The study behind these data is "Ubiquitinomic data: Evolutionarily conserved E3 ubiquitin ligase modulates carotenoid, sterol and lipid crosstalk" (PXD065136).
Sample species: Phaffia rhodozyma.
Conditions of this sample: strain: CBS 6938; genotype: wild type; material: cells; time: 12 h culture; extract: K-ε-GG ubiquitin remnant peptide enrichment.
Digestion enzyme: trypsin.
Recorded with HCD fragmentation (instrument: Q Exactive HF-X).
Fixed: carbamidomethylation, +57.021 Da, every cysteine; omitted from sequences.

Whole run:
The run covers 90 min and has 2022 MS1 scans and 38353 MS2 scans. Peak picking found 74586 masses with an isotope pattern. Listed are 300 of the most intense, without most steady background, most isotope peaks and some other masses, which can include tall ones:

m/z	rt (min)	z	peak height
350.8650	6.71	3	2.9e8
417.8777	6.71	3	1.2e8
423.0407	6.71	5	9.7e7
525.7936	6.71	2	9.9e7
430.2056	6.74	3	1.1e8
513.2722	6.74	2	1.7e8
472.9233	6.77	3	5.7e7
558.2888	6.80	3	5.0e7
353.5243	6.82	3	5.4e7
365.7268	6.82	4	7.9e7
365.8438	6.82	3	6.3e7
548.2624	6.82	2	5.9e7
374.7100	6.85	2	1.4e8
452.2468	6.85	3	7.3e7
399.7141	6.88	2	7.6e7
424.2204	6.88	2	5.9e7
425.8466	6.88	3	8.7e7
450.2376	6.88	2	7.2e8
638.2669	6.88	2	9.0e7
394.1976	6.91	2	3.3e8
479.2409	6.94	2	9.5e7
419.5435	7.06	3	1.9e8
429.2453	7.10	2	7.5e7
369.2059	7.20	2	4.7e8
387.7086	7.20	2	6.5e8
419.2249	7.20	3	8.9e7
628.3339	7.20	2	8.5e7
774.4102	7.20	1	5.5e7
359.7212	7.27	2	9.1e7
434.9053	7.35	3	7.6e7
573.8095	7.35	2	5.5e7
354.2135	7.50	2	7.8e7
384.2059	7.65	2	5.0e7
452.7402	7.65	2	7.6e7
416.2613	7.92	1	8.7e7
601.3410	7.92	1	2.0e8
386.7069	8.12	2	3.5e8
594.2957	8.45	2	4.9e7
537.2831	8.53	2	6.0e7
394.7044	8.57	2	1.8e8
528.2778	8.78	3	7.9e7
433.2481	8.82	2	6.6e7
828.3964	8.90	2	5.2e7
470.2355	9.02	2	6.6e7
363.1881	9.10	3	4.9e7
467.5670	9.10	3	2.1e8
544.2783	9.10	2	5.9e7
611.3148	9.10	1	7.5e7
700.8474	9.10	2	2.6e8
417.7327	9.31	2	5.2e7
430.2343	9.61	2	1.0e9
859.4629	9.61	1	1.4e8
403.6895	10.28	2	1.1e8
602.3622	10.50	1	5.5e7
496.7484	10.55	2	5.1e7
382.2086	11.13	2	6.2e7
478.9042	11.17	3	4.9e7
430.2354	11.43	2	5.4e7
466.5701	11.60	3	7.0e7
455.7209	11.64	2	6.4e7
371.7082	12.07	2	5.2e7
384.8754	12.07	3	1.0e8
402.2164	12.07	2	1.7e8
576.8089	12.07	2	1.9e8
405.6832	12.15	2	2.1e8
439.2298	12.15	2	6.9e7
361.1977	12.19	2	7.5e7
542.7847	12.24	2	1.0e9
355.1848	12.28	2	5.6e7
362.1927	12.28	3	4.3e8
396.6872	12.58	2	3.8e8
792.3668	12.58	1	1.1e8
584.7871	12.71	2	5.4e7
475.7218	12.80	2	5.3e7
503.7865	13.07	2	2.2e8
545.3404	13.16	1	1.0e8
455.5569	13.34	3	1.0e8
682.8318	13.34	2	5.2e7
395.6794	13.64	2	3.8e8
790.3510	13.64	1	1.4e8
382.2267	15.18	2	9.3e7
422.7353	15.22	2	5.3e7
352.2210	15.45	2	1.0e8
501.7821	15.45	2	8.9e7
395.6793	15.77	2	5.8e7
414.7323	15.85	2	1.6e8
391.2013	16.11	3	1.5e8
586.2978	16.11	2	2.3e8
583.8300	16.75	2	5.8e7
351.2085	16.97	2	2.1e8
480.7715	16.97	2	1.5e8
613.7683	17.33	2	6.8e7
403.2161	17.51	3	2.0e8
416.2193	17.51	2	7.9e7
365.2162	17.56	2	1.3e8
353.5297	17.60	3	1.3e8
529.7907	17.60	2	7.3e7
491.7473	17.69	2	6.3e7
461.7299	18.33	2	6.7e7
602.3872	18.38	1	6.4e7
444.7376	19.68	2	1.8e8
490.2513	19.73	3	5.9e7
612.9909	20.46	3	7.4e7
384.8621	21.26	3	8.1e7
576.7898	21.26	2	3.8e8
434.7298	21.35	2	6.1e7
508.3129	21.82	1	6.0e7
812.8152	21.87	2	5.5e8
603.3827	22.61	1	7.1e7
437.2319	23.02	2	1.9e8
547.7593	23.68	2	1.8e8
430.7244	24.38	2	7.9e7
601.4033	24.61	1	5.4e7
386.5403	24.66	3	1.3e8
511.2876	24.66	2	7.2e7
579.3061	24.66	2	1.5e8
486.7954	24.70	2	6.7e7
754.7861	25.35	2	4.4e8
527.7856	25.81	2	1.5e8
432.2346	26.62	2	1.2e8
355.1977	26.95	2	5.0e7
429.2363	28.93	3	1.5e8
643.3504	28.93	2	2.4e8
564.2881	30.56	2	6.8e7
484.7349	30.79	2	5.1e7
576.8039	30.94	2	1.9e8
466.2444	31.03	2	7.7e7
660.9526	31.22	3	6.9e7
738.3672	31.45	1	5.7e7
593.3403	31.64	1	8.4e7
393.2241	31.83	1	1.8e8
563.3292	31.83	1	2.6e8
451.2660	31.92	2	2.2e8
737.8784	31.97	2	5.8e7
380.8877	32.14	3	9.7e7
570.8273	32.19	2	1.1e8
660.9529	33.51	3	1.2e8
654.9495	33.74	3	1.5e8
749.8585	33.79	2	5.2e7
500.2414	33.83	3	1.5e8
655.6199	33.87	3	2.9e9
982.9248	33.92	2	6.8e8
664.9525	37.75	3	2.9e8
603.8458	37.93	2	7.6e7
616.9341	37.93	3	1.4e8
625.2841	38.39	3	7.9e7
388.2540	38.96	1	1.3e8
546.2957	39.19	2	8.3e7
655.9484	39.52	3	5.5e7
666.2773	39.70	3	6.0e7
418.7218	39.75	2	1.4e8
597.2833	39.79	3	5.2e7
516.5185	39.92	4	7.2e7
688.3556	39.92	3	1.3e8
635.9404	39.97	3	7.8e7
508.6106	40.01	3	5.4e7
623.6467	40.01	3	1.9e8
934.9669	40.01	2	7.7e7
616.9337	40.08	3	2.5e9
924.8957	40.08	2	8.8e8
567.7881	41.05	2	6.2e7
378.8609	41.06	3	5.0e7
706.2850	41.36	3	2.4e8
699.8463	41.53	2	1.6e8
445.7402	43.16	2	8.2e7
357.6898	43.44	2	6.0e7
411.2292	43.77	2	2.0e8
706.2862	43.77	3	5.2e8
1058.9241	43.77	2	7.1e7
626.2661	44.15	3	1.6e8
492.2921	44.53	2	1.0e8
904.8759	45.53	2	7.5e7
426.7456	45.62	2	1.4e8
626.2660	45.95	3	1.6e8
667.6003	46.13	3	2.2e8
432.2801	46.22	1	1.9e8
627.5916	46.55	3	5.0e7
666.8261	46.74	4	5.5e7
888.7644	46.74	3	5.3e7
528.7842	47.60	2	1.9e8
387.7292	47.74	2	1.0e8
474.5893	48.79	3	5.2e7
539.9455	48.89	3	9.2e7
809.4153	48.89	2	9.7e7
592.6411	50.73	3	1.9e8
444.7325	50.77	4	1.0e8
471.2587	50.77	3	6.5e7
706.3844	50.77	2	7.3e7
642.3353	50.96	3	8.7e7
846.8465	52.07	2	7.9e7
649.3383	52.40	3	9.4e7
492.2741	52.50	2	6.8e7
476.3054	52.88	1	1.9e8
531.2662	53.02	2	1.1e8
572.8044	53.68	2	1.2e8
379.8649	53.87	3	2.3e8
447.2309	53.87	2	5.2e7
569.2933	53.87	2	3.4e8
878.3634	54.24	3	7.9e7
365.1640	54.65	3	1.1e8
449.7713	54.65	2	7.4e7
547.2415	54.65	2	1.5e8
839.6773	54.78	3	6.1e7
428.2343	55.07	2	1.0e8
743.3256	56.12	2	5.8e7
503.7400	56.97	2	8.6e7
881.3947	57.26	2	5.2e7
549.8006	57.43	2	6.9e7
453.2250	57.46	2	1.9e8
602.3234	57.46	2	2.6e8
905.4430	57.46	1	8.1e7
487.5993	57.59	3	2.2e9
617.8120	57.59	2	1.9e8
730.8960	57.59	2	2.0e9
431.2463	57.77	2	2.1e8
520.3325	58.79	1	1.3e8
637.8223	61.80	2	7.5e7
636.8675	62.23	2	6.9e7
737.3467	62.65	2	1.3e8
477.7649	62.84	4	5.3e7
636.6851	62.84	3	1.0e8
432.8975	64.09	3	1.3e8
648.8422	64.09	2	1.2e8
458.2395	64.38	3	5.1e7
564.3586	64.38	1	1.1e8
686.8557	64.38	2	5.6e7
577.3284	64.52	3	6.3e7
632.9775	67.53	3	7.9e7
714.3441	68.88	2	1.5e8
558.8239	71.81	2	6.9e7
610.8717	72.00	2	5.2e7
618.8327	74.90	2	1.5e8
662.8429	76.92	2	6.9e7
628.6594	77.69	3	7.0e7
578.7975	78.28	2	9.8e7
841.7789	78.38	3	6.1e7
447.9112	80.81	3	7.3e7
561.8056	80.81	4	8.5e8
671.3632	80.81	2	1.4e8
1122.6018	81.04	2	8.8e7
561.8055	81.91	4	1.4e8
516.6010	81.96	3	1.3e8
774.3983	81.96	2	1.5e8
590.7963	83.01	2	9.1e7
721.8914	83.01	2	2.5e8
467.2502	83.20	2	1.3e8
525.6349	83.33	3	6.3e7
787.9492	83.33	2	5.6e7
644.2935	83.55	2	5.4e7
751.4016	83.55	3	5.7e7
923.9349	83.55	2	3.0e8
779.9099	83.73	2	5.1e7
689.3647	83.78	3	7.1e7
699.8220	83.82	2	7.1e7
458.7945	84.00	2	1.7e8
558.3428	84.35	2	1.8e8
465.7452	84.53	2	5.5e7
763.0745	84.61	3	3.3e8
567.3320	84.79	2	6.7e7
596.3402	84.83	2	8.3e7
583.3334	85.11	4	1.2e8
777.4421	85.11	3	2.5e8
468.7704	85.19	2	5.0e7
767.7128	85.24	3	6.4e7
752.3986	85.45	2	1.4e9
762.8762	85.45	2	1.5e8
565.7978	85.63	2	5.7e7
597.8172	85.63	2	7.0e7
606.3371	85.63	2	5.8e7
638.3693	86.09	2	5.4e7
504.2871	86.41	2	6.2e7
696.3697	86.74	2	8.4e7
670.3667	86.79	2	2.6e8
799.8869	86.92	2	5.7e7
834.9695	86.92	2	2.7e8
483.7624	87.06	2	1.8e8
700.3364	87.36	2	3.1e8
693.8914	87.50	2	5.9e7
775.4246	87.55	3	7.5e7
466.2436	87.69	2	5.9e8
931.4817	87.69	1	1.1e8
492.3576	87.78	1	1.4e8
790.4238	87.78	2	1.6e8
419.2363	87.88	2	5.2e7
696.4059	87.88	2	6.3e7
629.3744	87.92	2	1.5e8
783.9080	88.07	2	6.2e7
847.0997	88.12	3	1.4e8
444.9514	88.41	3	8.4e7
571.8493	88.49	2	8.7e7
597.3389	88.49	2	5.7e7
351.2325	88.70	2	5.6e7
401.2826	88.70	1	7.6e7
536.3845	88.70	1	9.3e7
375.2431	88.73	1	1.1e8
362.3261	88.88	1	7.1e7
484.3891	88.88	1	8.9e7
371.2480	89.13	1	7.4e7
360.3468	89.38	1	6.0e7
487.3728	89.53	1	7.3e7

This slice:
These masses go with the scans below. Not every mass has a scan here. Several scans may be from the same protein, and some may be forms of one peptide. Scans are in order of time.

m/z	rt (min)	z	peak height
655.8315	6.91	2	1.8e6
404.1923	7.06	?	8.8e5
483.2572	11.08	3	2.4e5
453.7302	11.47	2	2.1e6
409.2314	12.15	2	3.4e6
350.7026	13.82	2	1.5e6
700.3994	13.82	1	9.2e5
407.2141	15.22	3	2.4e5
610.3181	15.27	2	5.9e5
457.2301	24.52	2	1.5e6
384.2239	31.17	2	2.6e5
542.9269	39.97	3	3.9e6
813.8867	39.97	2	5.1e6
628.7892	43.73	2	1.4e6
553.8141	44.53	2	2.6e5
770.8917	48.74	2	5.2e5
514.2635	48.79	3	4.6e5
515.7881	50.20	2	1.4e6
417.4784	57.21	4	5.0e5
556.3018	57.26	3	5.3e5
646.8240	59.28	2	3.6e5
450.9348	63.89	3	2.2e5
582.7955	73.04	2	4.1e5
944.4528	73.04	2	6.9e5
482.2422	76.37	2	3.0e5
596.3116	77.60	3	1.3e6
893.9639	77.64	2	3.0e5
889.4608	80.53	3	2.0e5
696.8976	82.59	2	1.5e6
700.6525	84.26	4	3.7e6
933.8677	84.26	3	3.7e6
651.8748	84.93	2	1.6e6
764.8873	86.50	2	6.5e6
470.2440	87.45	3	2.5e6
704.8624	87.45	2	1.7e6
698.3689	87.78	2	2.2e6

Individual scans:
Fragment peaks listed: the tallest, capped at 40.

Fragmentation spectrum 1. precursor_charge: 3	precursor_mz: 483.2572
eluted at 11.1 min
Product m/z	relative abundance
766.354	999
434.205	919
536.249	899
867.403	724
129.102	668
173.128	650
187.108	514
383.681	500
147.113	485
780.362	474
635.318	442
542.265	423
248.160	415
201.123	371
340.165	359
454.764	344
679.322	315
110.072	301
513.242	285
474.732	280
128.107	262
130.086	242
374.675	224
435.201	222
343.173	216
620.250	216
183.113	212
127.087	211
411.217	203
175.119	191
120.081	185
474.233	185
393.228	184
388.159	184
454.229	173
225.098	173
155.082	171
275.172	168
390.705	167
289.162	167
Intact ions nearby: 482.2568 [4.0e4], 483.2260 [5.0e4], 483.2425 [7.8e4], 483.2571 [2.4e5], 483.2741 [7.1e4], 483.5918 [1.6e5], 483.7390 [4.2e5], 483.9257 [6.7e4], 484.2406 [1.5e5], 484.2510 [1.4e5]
Assigned peaks: 147.113 y1, 275.172 y2, 435.201 y3, 536.249 y4, 635.318 y5, 129.102 y1-H2O, 130.086 y1-NH3, 183.113 b2-NH3
Best match: AKK[GG]EELVTCQK (likely); alternatively AK[GG]KEELVTCQK (long shot)
The fragments leave the site open.
Source protein: Obg-like ATPase 1 (A0A0F7SGJ1, Phaffia rhodozyma)
Further peaks fit a co-eluting peptide: VTSHYMTK/2 at m/z 483.74, with 201.123 b2, 248.160 y2, 542.265 y4, 679.322 y5, 766.354 y6, 867.403 y7

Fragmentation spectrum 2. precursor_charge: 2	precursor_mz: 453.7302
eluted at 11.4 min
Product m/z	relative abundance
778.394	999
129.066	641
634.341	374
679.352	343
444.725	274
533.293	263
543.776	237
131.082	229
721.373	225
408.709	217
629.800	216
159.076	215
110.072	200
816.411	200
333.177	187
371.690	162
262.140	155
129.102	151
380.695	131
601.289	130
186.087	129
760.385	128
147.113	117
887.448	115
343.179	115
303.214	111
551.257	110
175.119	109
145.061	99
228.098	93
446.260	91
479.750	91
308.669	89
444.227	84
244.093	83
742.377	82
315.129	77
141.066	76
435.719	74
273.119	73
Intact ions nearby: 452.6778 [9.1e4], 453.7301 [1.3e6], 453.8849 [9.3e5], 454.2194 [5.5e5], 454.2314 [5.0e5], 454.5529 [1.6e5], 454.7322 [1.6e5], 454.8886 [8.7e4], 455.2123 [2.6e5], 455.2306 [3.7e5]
Assigned peaks: 147.113 y1, 262.140 y2, 333.177 y3, 446.260 y4, 533.293 y5, 634.341 y6, 721.373 y7, 778.394 y8, 129.066 b2, 186.087 b3, 273.119 b4, 129.102 y1-H2O, 308.669 y6-H2O^2+, 760.385 y8-H2O, 380.695 y8-H2O^2+, 444.725 precursor-H2O^2+, 145.061 int GS
Best match: GAGSTSLADK (near certain)
Source protein: Obg-like ATPase 1 (A0A0F7SGJ1, Phaffia rhodozyma)

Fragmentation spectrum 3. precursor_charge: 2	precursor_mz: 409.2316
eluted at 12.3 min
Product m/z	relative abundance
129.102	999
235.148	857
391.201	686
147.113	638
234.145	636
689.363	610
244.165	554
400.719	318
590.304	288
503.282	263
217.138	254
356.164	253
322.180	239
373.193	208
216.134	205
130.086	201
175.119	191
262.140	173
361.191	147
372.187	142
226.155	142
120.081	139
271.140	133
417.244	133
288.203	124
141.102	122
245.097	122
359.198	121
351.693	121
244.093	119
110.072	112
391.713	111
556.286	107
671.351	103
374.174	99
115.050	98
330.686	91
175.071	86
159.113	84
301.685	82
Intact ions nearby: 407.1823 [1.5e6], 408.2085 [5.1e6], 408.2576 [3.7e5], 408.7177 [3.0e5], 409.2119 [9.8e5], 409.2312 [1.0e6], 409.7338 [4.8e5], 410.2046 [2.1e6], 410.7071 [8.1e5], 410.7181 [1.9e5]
Assigned peaks: 147.113 y1, 244.165 y2, 689.363 y6, 671.351 b6, 129.102 y1-H2O, 130.086 y1-NH3, 226.155 y2-H2O, 556.286 b5-H2O, 400.719 precursor-NH3^2+
Best match: KGTWTPK (near certain)
Source protein: Obg-like ATPase 1 (A0A0F7SGJ1, Phaffia rhodozyma)

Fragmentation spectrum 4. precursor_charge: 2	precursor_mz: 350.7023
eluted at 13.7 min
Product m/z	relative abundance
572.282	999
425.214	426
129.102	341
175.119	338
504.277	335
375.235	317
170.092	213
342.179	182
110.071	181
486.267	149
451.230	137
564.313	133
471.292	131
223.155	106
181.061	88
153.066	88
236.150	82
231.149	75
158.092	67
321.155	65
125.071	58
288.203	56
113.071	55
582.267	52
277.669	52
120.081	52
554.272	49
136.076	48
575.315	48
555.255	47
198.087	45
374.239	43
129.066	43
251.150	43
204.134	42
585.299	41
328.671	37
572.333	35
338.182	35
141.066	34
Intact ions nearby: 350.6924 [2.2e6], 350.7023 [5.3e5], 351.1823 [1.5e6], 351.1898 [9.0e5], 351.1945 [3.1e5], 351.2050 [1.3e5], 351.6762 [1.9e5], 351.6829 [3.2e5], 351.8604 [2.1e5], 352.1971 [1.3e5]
Assigned peaks: 204.134 y2, 374.239 y4, 471.292 y5, 236.150 y5^2+, 129.066 b2, 129.102 y1-H2O, 277.669 y6-H2O^2+
Best match: GATPGLGK (very likely)
Source protein: Obg-like ATPase 1 (A0A0F7SGJ1, Phaffia rhodozyma)

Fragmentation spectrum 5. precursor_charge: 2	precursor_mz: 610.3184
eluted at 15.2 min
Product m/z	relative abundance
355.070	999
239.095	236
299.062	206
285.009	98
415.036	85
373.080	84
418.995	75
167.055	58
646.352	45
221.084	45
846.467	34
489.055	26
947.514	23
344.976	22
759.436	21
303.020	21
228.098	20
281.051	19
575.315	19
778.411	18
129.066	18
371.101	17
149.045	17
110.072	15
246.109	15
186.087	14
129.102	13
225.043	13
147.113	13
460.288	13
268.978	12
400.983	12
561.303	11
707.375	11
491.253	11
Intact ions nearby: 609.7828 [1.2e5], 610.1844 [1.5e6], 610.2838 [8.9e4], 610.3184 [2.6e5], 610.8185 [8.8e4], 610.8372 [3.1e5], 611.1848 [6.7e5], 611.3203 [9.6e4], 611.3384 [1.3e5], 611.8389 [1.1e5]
Compared with scan 2, the neutral mass is about 313.18 Da heavier. Recurring here: scan 2's b2, b3 and y1. Moved by the same mass: that scan's y2 to 575.315 (y4 here), y3 to 646.352 (y5 here), y4 to 759.436 (y6 here), y5 to 846.467 (y7 here), y6 to 947.514 (y8 here).
Assigned peaks: 147.113 y1, 460.288 y3, 575.315 y4, 646.352 y5, 759.436 y6, 846.467 y7, 947.514 y8, 129.066 b2, 186.087 b3, 129.102 y1-H2O
Best match: GAGSTSLADK[GG]AK (very likely)
Source protein: Obg-like ATPase 1 (A0A0F7SGJ1, Phaffia rhodozyma)

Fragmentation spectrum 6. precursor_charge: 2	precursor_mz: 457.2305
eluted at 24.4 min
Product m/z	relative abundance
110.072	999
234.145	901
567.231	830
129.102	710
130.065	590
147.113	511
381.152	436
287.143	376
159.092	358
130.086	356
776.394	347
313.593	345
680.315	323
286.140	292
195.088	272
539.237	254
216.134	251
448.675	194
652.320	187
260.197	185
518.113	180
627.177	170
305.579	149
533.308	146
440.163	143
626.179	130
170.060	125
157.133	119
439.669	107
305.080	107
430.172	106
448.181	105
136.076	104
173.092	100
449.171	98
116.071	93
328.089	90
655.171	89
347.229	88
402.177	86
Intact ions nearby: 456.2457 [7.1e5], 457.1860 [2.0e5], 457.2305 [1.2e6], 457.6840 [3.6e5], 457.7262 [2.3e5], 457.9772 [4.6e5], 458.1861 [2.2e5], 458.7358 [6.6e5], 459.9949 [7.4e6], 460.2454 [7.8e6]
Assigned peaks: 147.113 y1, 234.145 y2, 347.229 y3, 533.308 y4, 776.394 y7, 195.088 b2, 381.152 b4, 567.231 b5, 680.315 b6, 129.102 y1-H2O, 130.086 y1-NH3, 216.134 y2-H2O, 539.237 a5, 652.320 a6, 430.172 int GADW, 110.072 imm H, 159.092 imm W
Best match: HGADWISK (near certain)
Source protein: Eukaryotic translation initiation factor 2b (A0A0F7SET3, Phaffia rhodozyma)

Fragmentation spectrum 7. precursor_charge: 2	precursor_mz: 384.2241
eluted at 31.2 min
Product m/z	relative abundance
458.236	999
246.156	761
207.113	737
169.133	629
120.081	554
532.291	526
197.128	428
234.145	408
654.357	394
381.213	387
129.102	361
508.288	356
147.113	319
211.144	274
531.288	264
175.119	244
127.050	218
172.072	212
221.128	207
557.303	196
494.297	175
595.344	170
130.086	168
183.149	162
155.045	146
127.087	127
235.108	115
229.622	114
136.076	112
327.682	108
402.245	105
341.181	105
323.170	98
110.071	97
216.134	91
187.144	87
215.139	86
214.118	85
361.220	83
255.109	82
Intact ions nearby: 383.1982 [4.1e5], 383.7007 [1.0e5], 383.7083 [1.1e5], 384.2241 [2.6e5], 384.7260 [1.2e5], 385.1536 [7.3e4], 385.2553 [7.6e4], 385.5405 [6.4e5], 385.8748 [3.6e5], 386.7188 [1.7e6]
Assigned peaks: 175.119 y1, 246.156 y2, 458.236 y4, 229.622 y4^2+, 557.303 y5, 654.357 y6, 327.682 y6^2+, 211.144 b2, 183.149 a2
Best match: IPVPDAR (near certain)
Source protein: Obg-like ATPase 1 (A0A0F7SGJ1, Phaffia rhodozyma)

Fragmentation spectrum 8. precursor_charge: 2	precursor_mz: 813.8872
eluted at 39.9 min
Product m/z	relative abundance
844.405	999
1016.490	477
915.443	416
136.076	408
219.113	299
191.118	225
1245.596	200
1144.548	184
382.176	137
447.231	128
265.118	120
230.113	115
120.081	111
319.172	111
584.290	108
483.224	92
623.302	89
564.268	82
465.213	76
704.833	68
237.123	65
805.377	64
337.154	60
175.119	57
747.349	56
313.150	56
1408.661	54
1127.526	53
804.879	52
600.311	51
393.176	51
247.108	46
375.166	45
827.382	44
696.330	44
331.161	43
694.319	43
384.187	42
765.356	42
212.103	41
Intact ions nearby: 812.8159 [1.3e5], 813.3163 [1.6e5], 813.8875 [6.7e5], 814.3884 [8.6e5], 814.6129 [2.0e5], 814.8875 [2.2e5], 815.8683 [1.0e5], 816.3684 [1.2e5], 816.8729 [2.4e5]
Assigned peaks: 175.119 y1, 319.172 y3, 447.231 y4, 584.290 y5, 747.349 y6, 844.405 y7, 915.443 y8, 1016.490 y9, 1144.548 y10, 1245.596 y11, 623.302 y11^2+, 1408.661 y12, 704.833 y12^2+, 219.113 b2, 382.176 b3, 483.224 b4, 827.382 y7-NH3, 1127.526 y10-NH3, 564.268 y10-NH3^2+, 465.213 b4-H2O, 694.319 b6-H2O, 765.356 b7-H2O, 191.118 a2, 804.879 precursor-H2O^2+, 805.377 precursor-NH3^2+, 212.103 int TQ-H2O, 230.113 int TQ, 237.123 int YT-CO, 247.108 int YT-H2O, 265.118 int YT, 313.150 int TQT-H2O, 331.161 int TQT, 375.166 int YTQ-H2O, 393.176 int YTQ, 120.081 imm F, 136.076 imm Y
Best match: AFYTQTAPYHQGSR (near certain)
Source protein: Eukaryotic translation initiation factor 2b (A0A0F7SET3, Phaffia rhodozyma)

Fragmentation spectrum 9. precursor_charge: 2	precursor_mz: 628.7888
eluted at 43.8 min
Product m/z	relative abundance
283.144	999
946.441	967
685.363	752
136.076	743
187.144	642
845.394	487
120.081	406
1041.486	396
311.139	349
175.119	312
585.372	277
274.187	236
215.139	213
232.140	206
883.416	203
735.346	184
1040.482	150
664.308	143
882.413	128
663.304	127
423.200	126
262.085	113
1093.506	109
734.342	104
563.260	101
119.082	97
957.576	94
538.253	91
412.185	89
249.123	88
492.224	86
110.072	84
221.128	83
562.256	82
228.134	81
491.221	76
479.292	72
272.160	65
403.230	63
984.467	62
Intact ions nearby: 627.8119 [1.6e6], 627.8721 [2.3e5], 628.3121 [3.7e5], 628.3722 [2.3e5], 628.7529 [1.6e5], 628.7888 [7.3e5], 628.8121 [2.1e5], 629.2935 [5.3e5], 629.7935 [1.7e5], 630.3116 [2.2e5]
Assigned peaks: 175.119 y1, 274.187 y2, 403.230 y3, 685.363 y6, 845.394 y7, 423.200 y7^2+, 946.441 y8, 1093.506 y9, 311.139 b2, 412.185 b3, 538.253 y9-H2O^2+, 283.144 a2, 221.128 int FT-CO, 249.123 int FT, 262.085 int TC, 120.081 imm F, 136.076 imm Y
Best match: YFTCGPQEVR (near certain)
Source protein: Obg-like ATPase 1 (A0A0F7SGJ1, Phaffia rhodozyma)
Further peaks fit a co-eluting peptide: TLGTFATAGSDGR/2 at m/z 627.31, with 215.139 b2, 232.140 y2, 272.160 b3, 491.221 y5, 562.256 y6, 663.304 y7, 734.342 y8

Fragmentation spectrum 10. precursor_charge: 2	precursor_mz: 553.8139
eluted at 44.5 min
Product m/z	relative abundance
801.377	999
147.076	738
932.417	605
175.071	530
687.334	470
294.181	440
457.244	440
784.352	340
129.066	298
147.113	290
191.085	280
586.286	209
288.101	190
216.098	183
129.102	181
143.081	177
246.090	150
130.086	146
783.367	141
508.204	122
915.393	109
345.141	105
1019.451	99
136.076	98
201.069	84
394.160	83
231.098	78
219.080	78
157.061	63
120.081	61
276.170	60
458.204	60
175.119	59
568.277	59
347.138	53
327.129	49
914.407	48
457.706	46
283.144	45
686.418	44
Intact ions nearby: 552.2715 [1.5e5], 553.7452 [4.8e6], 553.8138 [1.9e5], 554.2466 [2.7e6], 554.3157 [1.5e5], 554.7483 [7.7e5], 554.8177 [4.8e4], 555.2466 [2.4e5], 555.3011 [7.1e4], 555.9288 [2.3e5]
Assigned peaks: 147.113 y1, 686.418 y7, 130.086 y1-NH3, 129.102 a2, 136.076 imm Y
Best match: VGTYNAAVLAK (toss-up)
Source protein: Eukaryotic translation initiation factor 2b (A0A0F7SET3, Phaffia rhodozyma), if the peptide is right
Further peaks fit a co-eluting peptide: SSMNTEYFK/2 at m/z 553.74, with 175.071 b2, 294.181 y2, 457.244 y3, 586.286 y4, 687.334 y5, 801.377 y6, 932.417 y7, 1019.451 y8

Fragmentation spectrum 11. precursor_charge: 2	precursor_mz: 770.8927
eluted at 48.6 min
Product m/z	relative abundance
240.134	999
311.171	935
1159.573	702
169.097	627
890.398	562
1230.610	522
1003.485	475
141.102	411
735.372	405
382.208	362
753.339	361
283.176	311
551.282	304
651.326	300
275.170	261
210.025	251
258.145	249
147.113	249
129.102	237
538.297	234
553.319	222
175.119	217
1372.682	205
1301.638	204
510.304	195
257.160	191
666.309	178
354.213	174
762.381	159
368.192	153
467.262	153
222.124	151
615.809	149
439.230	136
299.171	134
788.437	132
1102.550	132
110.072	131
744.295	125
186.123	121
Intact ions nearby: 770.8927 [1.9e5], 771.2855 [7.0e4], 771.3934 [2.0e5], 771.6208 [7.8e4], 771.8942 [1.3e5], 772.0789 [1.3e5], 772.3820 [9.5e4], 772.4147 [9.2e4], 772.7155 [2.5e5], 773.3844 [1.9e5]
Assigned peaks: 147.113 y1, 275.170 y2, 551.282 y4, 666.309 y5, 753.339 y6, 890.398 y7, 1003.485 y8, 1102.550 y9, 1159.573 y10, 1230.610 y11, 615.809 y11^2+, 1301.638 y12, 651.326 y12^2+, 1372.682 y13, 735.372 y14^2+, 169.097 b2, 240.134 b3, 311.171 b4, 382.208 b5, 439.230 b6, 538.297 b7, 788.437 b9, 129.102 y1-H2O, 257.160 y2-H2O, 258.145 y2-NH3, 222.124 b3-H2O, 141.102 a2, 283.176 a4, 354.213 a5, 510.304 a7, 762.381 precursor-NH3^2+, 299.171 int AAGV, 368.192 int PAAAG, 467.262 int PAAAGV, 110.072 imm H
Best match: APAAAGVIHSDFEQK (near certain)
Source protein: Obg-like ATPase 1 (A0A0F7SGJ1, Phaffia rhodozyma)

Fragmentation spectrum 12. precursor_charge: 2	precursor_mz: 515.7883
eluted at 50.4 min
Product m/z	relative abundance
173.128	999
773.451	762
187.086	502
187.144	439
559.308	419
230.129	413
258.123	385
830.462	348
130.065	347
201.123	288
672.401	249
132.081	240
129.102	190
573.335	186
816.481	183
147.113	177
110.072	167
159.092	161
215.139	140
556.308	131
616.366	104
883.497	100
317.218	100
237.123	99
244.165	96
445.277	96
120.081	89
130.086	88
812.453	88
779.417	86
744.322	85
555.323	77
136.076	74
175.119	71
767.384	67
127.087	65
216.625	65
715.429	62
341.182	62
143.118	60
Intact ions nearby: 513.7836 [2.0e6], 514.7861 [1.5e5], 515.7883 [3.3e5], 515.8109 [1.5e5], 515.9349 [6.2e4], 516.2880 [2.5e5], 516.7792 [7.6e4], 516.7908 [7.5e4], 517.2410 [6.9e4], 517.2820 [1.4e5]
Assigned peaks: 147.113 y1, 317.218 y3, 445.277 y4, 573.335 y5, 672.401 y6, 773.451 y7, 258.123 b2, 129.102 y1-H2O, 130.086 y1-NH3, 556.308 y5-NH3, 230.129 a2, 159.092 imm W
Best match: AWTVQQGIK (near certain)
Source protein: Obg-like ATPase 1 (A0A0F7SGJ1, Phaffia rhodozyma)

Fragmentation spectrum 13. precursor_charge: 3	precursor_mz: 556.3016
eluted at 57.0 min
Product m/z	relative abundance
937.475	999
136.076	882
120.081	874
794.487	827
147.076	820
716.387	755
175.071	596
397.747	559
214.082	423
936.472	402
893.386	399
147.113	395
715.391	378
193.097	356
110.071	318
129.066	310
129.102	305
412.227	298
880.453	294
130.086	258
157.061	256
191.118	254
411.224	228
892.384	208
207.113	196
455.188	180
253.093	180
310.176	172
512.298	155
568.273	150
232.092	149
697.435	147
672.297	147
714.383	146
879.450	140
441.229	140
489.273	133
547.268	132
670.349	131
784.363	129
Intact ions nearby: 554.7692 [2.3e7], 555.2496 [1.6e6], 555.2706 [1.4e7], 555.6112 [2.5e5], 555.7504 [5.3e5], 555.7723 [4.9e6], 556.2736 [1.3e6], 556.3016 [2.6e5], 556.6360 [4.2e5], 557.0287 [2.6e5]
Assigned peaks: 147.113 y1, 697.435 y6, 794.487 y7, 397.747 y7^2+, 455.188 b4, 568.273 b5, 129.102 y1-H2O, 130.086 y1-NH3, 411.224 y4-NH3, 784.363 b7-H2O, 110.071 imm H, 120.081 imm F
Best match: TTHDLFSAPIRPPSK (very likely)
Source protein: TPR repeat-containing protein (A0A0F7SR00, Phaffia rhodozyma)

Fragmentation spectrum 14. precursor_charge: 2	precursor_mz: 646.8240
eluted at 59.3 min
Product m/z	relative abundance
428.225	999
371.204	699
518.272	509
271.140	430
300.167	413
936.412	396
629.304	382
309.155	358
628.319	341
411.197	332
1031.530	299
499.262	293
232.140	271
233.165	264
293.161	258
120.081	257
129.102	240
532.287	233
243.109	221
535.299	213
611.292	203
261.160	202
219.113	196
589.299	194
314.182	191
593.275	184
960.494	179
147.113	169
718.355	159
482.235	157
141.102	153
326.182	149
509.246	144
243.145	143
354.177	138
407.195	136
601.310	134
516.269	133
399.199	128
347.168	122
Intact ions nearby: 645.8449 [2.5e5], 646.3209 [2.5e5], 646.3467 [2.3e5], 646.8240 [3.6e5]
Assigned peaks: 147.113 y1, 407.195 y3, 593.275 y4, 411.197 y6^2+, 936.412 y7, 129.102 y1-H2O
Best match: LK[GG]DIDWMEK via the M+1 peak (likely)
Source protein: Obg-like ATPase 1 (A0A0F7SGJ1, Phaffia rhodozyma), if the peptide is right

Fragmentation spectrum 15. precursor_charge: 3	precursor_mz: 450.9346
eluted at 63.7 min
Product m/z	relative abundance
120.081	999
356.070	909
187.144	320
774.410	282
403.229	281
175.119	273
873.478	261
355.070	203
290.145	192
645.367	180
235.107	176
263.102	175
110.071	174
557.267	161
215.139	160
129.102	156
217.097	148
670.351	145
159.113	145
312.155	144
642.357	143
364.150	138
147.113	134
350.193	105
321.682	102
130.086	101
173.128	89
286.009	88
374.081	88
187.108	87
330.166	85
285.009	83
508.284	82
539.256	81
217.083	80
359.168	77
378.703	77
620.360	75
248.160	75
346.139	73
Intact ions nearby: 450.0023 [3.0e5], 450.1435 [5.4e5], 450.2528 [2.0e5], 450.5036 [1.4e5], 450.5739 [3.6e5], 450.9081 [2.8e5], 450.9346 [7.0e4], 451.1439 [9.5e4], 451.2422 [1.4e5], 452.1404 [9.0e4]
Assigned peaks: 147.113 y1, 159.113 y3^2+, 129.102 y1-H2O, 130.086 y1-NH3, 110.071 imm H, 120.081 imm F
Best match: LGVHPVANFVVAK (toss-up)
Source protein: Nucleolar protein 9 (A0A0F7SMQ6, Phaffia rhodozyma), if the peptide is right

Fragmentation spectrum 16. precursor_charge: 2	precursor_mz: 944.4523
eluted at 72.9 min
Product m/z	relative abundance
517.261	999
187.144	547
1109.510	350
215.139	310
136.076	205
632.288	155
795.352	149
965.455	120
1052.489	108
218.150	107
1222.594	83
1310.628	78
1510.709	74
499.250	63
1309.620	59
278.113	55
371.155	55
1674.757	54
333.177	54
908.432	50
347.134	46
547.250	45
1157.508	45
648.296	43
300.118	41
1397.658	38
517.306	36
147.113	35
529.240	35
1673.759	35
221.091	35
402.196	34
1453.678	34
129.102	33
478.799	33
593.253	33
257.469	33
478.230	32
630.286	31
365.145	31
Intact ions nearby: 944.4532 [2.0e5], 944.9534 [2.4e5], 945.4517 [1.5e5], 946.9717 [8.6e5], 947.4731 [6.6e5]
Assigned peaks: 147.113 y1, 218.150 y2, 333.177 y3, 517.261 y5, 632.288 y6, 795.352 y7, 908.432 y8, 965.455 y9, 1052.489 y10, 1109.510 y11, 1222.594 y12, 1309.620 y13, 1453.678 y15, 1510.709 y16, 1673.759 y17, 215.139 b2, 129.102 y1-H2O, 402.196 y4-H2O, 499.250 y5-H2O, 648.296 b7-H2O, 187.144 a2, 221.091 int YG, 278.113 int YGG, 300.118 int DPS, 365.145 int YGGS, 371.155 int PSDA, 136.076 imm Y, 1310.628 y13 isotope, 1674.757 y17 isotope
Best match: TIYGGSSLGSGIYDPSDAK (near certain)
Source protein: Urease (A0A0F7SI33, Phaffia rhodozyma)

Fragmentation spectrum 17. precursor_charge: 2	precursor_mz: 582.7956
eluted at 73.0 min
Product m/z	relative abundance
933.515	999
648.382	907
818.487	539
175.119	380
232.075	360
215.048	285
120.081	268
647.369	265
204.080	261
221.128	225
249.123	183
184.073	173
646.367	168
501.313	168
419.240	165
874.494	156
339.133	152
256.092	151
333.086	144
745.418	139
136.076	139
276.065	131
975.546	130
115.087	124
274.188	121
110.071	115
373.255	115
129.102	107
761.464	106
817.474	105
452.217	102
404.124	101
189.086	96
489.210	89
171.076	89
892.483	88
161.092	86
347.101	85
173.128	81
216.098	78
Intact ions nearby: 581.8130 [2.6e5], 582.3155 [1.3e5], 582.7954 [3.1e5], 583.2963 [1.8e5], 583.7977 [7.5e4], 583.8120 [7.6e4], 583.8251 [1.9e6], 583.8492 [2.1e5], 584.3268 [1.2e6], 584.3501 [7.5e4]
Assigned peaks: 175.119 y1, 274.188 y2, 373.255 y3, 501.313 y4, 648.382 y5, 761.464 y6, 818.487 y7, 933.515 y8, 232.075 b2, 347.101 b3, 404.124 b4, 204.080 a2, 276.065 int CD, 333.086 int CDG, 120.081 imm F
Best match: ACDGIFQVVR (near certain)
Source protein: Obg-like ATPase 1 (A0A0F7SGJ1, Phaffia rhodozyma)

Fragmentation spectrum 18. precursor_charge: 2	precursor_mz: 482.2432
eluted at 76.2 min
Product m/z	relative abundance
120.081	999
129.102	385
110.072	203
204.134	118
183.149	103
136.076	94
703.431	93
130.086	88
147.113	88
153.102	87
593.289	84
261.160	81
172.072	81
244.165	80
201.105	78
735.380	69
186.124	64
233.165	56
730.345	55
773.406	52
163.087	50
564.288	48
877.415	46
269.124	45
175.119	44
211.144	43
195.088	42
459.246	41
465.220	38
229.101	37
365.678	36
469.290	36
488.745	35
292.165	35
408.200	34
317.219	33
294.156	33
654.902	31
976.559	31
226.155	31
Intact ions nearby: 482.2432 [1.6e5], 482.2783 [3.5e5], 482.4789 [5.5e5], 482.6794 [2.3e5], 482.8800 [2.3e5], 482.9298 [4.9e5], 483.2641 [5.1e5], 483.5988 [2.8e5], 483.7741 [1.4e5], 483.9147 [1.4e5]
Assigned peaks: 147.113 y1, 244.165 y2, 735.380 y6, 229.101 b2, 129.102 y1-H2O, 130.086 y1-NH3, 226.155 y2-H2O, 201.105 a2, 120.081 imm F
Best match: PMWASFPK (toss-up)
Source protein: Urease (A0A0F7SI33, Phaffia rhodozyma), if the peptide is right

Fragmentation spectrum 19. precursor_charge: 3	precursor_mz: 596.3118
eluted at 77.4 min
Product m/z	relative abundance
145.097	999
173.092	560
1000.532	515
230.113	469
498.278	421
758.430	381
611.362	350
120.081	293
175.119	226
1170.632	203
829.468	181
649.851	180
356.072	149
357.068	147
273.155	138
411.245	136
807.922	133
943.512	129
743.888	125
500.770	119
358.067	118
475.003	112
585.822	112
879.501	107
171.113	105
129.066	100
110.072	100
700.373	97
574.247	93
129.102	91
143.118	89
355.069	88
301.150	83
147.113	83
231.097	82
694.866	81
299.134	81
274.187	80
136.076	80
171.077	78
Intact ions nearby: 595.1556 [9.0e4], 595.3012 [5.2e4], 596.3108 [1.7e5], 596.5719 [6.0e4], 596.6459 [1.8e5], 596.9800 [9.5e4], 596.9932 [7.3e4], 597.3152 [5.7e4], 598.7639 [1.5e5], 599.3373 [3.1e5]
Assigned peaks: 175.119 y1, 274.187 y2, 411.245 y3, 498.278 y4, 611.362 y5, 758.430 y6, 829.468 y7, 943.512 y8, 1000.532 y9, 500.770 y9^2+, 1170.632 y11, 585.822 y11^2+, 649.851 y13^2+, 700.373 y14^2+, 743.888 y15^2+, 807.922 y17^2+, 173.092 b2, 230.113 b3, 301.150 b4, 145.097 a2, 273.155 a4, 129.066 int AG, 143.118 int GL-CO, 171.113 int GL, 110.072 imm H, 120.081 imm F
Best match: TAGASTGAGLGNAFLSHVR (near certain)
Source protein: Obg-like ATPase 1 (A0A0F7SGJ1, Phaffia rhodozyma)

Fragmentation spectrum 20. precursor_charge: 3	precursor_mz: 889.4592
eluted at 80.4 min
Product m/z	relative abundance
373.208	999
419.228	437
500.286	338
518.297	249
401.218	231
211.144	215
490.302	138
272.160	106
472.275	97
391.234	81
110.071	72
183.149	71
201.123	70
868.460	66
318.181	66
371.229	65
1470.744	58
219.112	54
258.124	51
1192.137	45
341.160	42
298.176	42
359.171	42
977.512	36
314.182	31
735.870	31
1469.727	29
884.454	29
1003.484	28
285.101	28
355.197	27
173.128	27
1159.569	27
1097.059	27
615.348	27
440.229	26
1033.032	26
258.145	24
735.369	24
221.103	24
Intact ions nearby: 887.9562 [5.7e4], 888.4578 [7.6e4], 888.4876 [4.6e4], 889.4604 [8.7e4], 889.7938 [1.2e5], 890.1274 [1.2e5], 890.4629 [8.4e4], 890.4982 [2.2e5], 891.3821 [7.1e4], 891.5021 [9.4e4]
Relative to scan 11, this peptide measures about 1125.58 Da heavier. Shared peaks include scan 11's y8, y10 and y14^2+.
Assigned peaks: 1003.484 y8, 1159.569 y10, 1469.727 y14, 735.369 y14^2+, 258.124 b2, 359.171 b3, 884.454 b8, 258.145 y2-NH3, 341.160 b3-H2O, 440.229 b4-H2O, 110.071 imm H, 735.870 y14^2+ isotope
Best match: AWTVQQGIK[GG]APAAAGVIHSDFEQK (very likely)
Source protein: Obg-like ATPase 1 (A0A0F7SGJ1, Phaffia rhodozyma)

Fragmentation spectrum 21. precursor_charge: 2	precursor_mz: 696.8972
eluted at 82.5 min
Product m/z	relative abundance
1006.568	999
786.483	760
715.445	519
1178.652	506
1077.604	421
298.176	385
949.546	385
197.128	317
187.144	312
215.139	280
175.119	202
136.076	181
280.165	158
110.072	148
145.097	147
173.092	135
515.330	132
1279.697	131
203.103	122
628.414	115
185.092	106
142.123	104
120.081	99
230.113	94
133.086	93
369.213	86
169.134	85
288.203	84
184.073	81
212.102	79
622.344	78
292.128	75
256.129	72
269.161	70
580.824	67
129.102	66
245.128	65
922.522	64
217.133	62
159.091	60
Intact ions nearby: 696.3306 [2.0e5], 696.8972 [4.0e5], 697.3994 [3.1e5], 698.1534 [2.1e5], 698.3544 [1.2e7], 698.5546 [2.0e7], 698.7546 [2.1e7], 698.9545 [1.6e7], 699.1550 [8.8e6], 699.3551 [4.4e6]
Assigned peaks: 175.119 y1, 288.203 y2, 515.330 y4, 628.414 y5, 715.445 y6, 786.483 y7, 949.546 y8, 1006.568 y9, 1077.604 y10, 1178.652 y11, 1279.697 y12, 215.139 b2, 580.824 y11-H2O^2+, 197.128 b2-H2O, 298.176 b3-H2O, 369.213 b4-H2O, 187.144 a2, 145.097 int TA-CO, 173.092 int TA, 185.092 int TT-H2O, 203.103 int TT, 212.102 int TAG-H2O, 230.113 int TAG, 292.128 int AGY, 136.076 imm Y
Best match: ITTAGYASLNLIR (near certain)
Source protein: Obg-like ATPase 1 (A0A0F7SGJ1, Phaffia rhodozyma)

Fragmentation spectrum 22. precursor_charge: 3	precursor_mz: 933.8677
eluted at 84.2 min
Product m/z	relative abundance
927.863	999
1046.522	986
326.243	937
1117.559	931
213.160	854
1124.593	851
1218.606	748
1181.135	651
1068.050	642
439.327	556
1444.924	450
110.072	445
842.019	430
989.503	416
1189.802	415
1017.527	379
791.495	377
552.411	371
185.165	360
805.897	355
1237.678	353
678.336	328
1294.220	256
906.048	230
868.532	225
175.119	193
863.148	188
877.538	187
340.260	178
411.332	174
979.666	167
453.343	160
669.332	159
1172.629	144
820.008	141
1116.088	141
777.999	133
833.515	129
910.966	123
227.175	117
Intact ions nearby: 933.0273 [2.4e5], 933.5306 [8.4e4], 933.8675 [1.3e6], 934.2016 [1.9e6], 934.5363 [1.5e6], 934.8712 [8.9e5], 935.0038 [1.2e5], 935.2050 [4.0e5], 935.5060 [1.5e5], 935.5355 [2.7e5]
Assigned peaks: 175.119 y1, 989.503 y10, 1046.522 y11, 1117.559 y12, 1218.606 y13, 678.336 y14^2+, 805.897 y17^2+, 910.966 y19^2+, 1017.527 y21^2+, 1068.050 y22^2+, 1124.593 y23^2+, 1181.135 y24^2+, 1237.678 y25^2+, 1294.220 y26^2+, 863.148 y26^3+, 213.160 b2, 326.243 b3, 439.327 b4, 552.411 b5, 979.666 b9, 1189.802 b11, 1444.924 b14, 791.495 b15^2+, 842.019 b16^2+, 877.538 b17^2+, 906.048 b18^2+, 669.332 y14-H2O^2+, 1116.088 y23-NH3^2+, 1172.629 y24-NH3^2+, 868.532 b17-H2O^2+, 185.165 a2, 411.332 a4, 927.863 precursor-H2O^3+, 227.175 int LL, 340.260 int LLL, 453.343 int LLLL, 110.072 imm H
Best match: VLLLLLTGRPIPSAHTAGGPSSQSSAIR (near certain)
Source protein: Nucleolar protein 9 (A0A0F7SMQ6, Phaffia rhodozyma)

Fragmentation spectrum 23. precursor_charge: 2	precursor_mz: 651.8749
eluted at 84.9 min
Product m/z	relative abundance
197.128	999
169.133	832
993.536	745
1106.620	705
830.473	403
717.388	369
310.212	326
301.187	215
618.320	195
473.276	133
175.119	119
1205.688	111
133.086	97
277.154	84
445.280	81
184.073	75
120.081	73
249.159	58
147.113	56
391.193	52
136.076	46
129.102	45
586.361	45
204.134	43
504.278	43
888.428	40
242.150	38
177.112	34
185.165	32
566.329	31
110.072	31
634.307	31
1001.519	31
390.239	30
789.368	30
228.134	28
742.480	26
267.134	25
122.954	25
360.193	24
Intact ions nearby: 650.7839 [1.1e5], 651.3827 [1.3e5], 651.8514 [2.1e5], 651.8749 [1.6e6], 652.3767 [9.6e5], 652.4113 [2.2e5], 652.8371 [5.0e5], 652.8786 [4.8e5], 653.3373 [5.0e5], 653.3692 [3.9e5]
Assigned peaks: 175.119 y1, 391.193 y3, 504.278 y4, 618.320 y5, 717.388 y6, 830.473 y7, 993.536 y8, 1106.620 y9, 1205.688 y10, 197.128 b2, 310.212 b3, 473.276 b4, 586.361 b5, 169.133 a2, 445.280 a4, 228.134 int NL, 249.159 int IY-CO, 277.154 int IY, 390.239 int IYL, 136.076 imm Y
Best match: PVIYLVNLSER (near certain)
Source protein: Obg-like ATPase 1 (A0A0F7SGJ1, Phaffia rhodozyma)

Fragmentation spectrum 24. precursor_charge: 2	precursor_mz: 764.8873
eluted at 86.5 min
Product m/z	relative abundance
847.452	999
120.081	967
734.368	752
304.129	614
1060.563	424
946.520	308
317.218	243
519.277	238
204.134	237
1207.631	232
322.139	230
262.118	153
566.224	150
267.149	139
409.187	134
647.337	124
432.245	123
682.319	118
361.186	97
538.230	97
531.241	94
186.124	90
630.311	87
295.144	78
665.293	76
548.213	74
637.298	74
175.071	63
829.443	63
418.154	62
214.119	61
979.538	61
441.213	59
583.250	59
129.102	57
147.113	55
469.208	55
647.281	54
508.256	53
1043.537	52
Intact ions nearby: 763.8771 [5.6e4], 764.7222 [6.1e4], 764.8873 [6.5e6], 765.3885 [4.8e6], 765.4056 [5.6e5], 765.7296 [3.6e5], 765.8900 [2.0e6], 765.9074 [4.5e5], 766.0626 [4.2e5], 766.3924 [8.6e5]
Assigned peaks: 147.113 y1, 204.134 y2, 317.218 y3, 432.245 y4, 519.277 y5, 647.337 y6, 734.368 y7, 847.452 y8, 946.520 y9, 1060.563 y10, 1207.631 y11, 175.071 b2, 322.139 b3, 469.208 b4, 583.250 b5, 682.319 b6, 129.102 y1-H2O, 186.124 y2-H2O, 630.311 y6-NH3, 829.443 y8-H2O, 1043.537 y10-NH3, 304.129 b3-H2O, 566.224 b5-NH3, 665.293 b6-NH3, 441.213 a4, 214.119 int NV, 262.118 int FN, 267.149 int FF-CO, 295.144 int FF, 361.186 int FNV, 409.187 int FFN, 418.154 int SQSD, 508.256 int FFNV, 120.081 imm F
Best match: SSFFNVLSQSDLGK (near certain)
Source protein: Obg-like ATPase 1 (A0A0F7SGJ1, Phaffia rhodozyma)

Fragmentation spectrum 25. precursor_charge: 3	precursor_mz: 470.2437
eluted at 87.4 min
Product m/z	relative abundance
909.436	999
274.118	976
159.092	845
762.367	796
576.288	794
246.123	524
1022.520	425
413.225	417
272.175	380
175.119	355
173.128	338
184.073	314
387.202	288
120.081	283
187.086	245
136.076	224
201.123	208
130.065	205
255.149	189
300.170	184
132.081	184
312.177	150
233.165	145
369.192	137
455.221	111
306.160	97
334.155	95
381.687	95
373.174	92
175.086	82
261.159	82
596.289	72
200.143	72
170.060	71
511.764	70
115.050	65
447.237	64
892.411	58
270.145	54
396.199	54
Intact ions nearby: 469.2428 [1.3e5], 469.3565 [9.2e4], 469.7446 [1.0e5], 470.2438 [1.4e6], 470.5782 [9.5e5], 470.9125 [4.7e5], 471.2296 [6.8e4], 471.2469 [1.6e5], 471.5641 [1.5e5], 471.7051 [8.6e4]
Assigned peaks: 175.119 y1, 312.177 y2, 413.225 y3, 576.288 y4, 762.367 y5, 381.687 y5^2+, 909.436 y6, 455.221 y6^2+, 1022.520 y7, 511.764 y7^2+, 201.123 b2, 387.202 b3, 396.199 y3-NH3, 373.174 y5-NH3^2+, 892.411 y6-NH3, 596.289 y8-NH3^2+, 369.192 b3-H2O, 173.128 a2, 233.165 int LF-CO, 246.123 int SW-CO, 261.159 int LF, 272.175 int WL-CO, 274.118 int SW, 300.170 int WL, 306.160 int FW-CO, 334.155 int FW, 447.237 int WLF, 120.081 imm F, 136.076 imm Y, 159.092 imm W
Best match: ISWLFWYTHR (near certain)
Source protein: Predicted mRNA cap-binding protein related to eIF-4E (A0A0F7SND5, Phaffia rhodozyma)

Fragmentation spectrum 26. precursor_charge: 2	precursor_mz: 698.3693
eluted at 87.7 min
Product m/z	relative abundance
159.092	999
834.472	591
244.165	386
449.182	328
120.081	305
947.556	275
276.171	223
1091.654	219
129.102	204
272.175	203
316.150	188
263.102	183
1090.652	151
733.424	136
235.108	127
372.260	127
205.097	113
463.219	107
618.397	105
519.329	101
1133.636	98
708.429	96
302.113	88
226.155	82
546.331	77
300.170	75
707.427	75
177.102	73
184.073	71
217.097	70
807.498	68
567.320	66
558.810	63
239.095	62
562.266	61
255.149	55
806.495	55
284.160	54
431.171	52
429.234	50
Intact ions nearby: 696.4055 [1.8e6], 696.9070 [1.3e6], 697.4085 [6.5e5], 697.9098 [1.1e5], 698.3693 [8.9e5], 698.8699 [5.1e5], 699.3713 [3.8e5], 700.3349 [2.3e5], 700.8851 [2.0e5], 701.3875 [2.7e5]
Assigned peaks: 244.165 y2, 372.260 y3, 519.329 y4, 618.397 y5, 733.424 y6, 834.472 y7, 947.556 y8, 1133.636 y9, 567.320 y9^2+, 263.102 b2, 449.182 b3, 562.266 b4, 129.102 y1-H2O, 226.155 y2-H2O, 558.810 y9-NH3^2+, 431.171 b3-H2O, 235.108 a2, 272.175 int WL-CO, 276.171 int FK, 300.170 int WL, 302.113 int DW, 316.150 int TDV, 429.234 int LTDV, 463.219 int TDVF, 120.081 imm F, 159.092 imm W
Best match: FDWLTDVFKPK (near certain)
Source protein: Obg-like ATPase 1 (A0A0F7SGJ1, Phaffia rhodozyma)

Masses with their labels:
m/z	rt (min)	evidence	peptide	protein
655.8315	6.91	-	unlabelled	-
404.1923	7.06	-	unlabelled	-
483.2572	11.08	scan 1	AKK[GG]EELVTCQK (site uncertain)	Obg-like ATPase 1 (A0A0F7SGJ1)
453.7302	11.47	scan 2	GAGSTSLADK	Obg-like ATPase 1 (A0A0F7SGJ1)
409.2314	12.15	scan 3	KGTWTPK	Obg-like ATPase 1 (A0A0F7SGJ1)
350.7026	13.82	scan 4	GATPGLGK	Obg-like ATPase 1 (A0A0F7SGJ1)
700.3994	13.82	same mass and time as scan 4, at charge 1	GATPGLGK	Obg-like ATPase 1 (A0A0F7SGJ1)
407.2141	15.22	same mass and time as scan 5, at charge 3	GAGSTSLADK[GG]AK	Obg-like ATPase 1 (A0A0F7SGJ1)
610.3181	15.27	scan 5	GAGSTSLADK[GG]AK	Obg-like ATPase 1 (A0A0F7SGJ1)
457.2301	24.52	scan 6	HGADWISK	Eukaryotic translation initiation factor 2b (A0A0F7SET3)
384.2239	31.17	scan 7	IPVPDAR	Obg-like ATPase 1 (A0A0F7SGJ1)
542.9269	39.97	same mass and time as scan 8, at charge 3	AFYTQTAPYHQGSR	Eukaryotic translation initiation factor 2b (A0A0F7SET3)
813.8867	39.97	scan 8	AFYTQTAPYHQGSR	Eukaryotic translation initiation factor 2b (A0A0F7SET3)
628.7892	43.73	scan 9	YFTCGPQEVR	Obg-like ATPase 1 (A0A0F7SGJ1)
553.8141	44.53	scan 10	VGTYNAAVLAK (uncertain)	Eukaryotic translation initiation factor 2b (A0A0F7SET3), if the peptide is right
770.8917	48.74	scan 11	APAAAGVIHSDFEQK	Obg-like ATPase 1 (A0A0F7SGJ1)
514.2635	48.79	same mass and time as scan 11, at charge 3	APAAAGVIHSDFEQK	Obg-like ATPase 1 (A0A0F7SGJ1)
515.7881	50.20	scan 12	AWTVQQGIK	Obg-like ATPase 1 (A0A0F7SGJ1)
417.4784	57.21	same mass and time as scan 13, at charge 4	TTHDLFSAPIRPPSK	TPR repeat-containing protein (A0A0F7SR00)
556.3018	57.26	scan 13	TTHDLFSAPIRPPSK	TPR repeat-containing protein (A0A0F7SR00)
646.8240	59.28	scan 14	LK[GG]DIDWMEK via the M+1 peak (uncertain)	Obg-like ATPase 1 (A0A0F7SGJ1), if the peptide is right
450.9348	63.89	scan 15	LGVHPVANFVVAK (uncertain)	Nucleolar protein 9 (A0A0F7SMQ6), if the peptide is right
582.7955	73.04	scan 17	ACDGIFQVVR	Obg-like ATPase 1 (A0A0F7SGJ1)
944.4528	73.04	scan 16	TIYGGSSLGSGIYDPSDAK	Urease (A0A0F7SI33)
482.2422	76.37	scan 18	PMWASFPK (only a guess)	Urease (A0A0F7SI33), if the peptide is right
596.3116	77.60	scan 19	TAGASTGAGLGNAFLSHVR	Obg-like ATPase 1 (A0A0F7SGJ1)
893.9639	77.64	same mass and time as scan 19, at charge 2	TAGASTGAGLGNAFLSHVR	Obg-like ATPase 1 (A0A0F7SGJ1)
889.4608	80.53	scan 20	AWTVQQGIK[GG]APAAAGVIHSDFEQK	Obg-like ATPase 1 (A0A0F7SGJ1)
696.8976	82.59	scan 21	ITTAGYASLNLIR	Obg-like ATPase 1 (A0A0F7SGJ1)
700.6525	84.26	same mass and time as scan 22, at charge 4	VLLLLLTGRPIPSAHTAGGPSSQSSAIR	Nucleolar protein 9 (A0A0F7SMQ6)
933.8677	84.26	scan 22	VLLLLLTGRPIPSAHTAGGPSSQSSAIR	Nucleolar protein 9 (A0A0F7SMQ6)
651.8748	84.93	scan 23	PVIYLVNLSER	Obg-like ATPase 1 (A0A0F7SGJ1)
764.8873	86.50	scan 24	SSFFNVLSQSDLGK	Obg-like ATPase 1 (A0A0F7SGJ1)
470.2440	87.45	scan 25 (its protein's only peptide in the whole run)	ISWLFWYTHR	Predicted mRNA cap-binding protein related to eIF-4E (A0A0F7SND5) (rests on one peptide)
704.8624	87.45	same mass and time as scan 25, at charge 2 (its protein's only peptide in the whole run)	ISWLFWYTHR	Predicted mRNA cap-binding protein related to eIF-4E (A0A0F7SND5) (rests on one peptide)
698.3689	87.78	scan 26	FDWLTDVFKPK	Obg-like ATPase 1 (A0A0F7SGJ1)

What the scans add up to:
- Scans 1, 2, 3, 4, 5, 7, 9, 11, 12, 17, 19, 20, 21, 23, 24 and 26: 16 peptides of Obg-like ATPase 1 (A0A0F7SGJ1, Phaffia rhodozyma). These scans cover residues 35-48, 64-81, 97-125, 173-193, 207-213, 228-238 and 299-353 of its 401 residues. Scan 14 may belong here too.
- Scans 6 and 8: 2 peptides of Eukaryotic translation initiation factor 2b (A0A0F7SET3, Phaffia rhodozyma). These scans cover residues 164-171 and 214-227 of its 405 residues. Scan 10 may belong here too.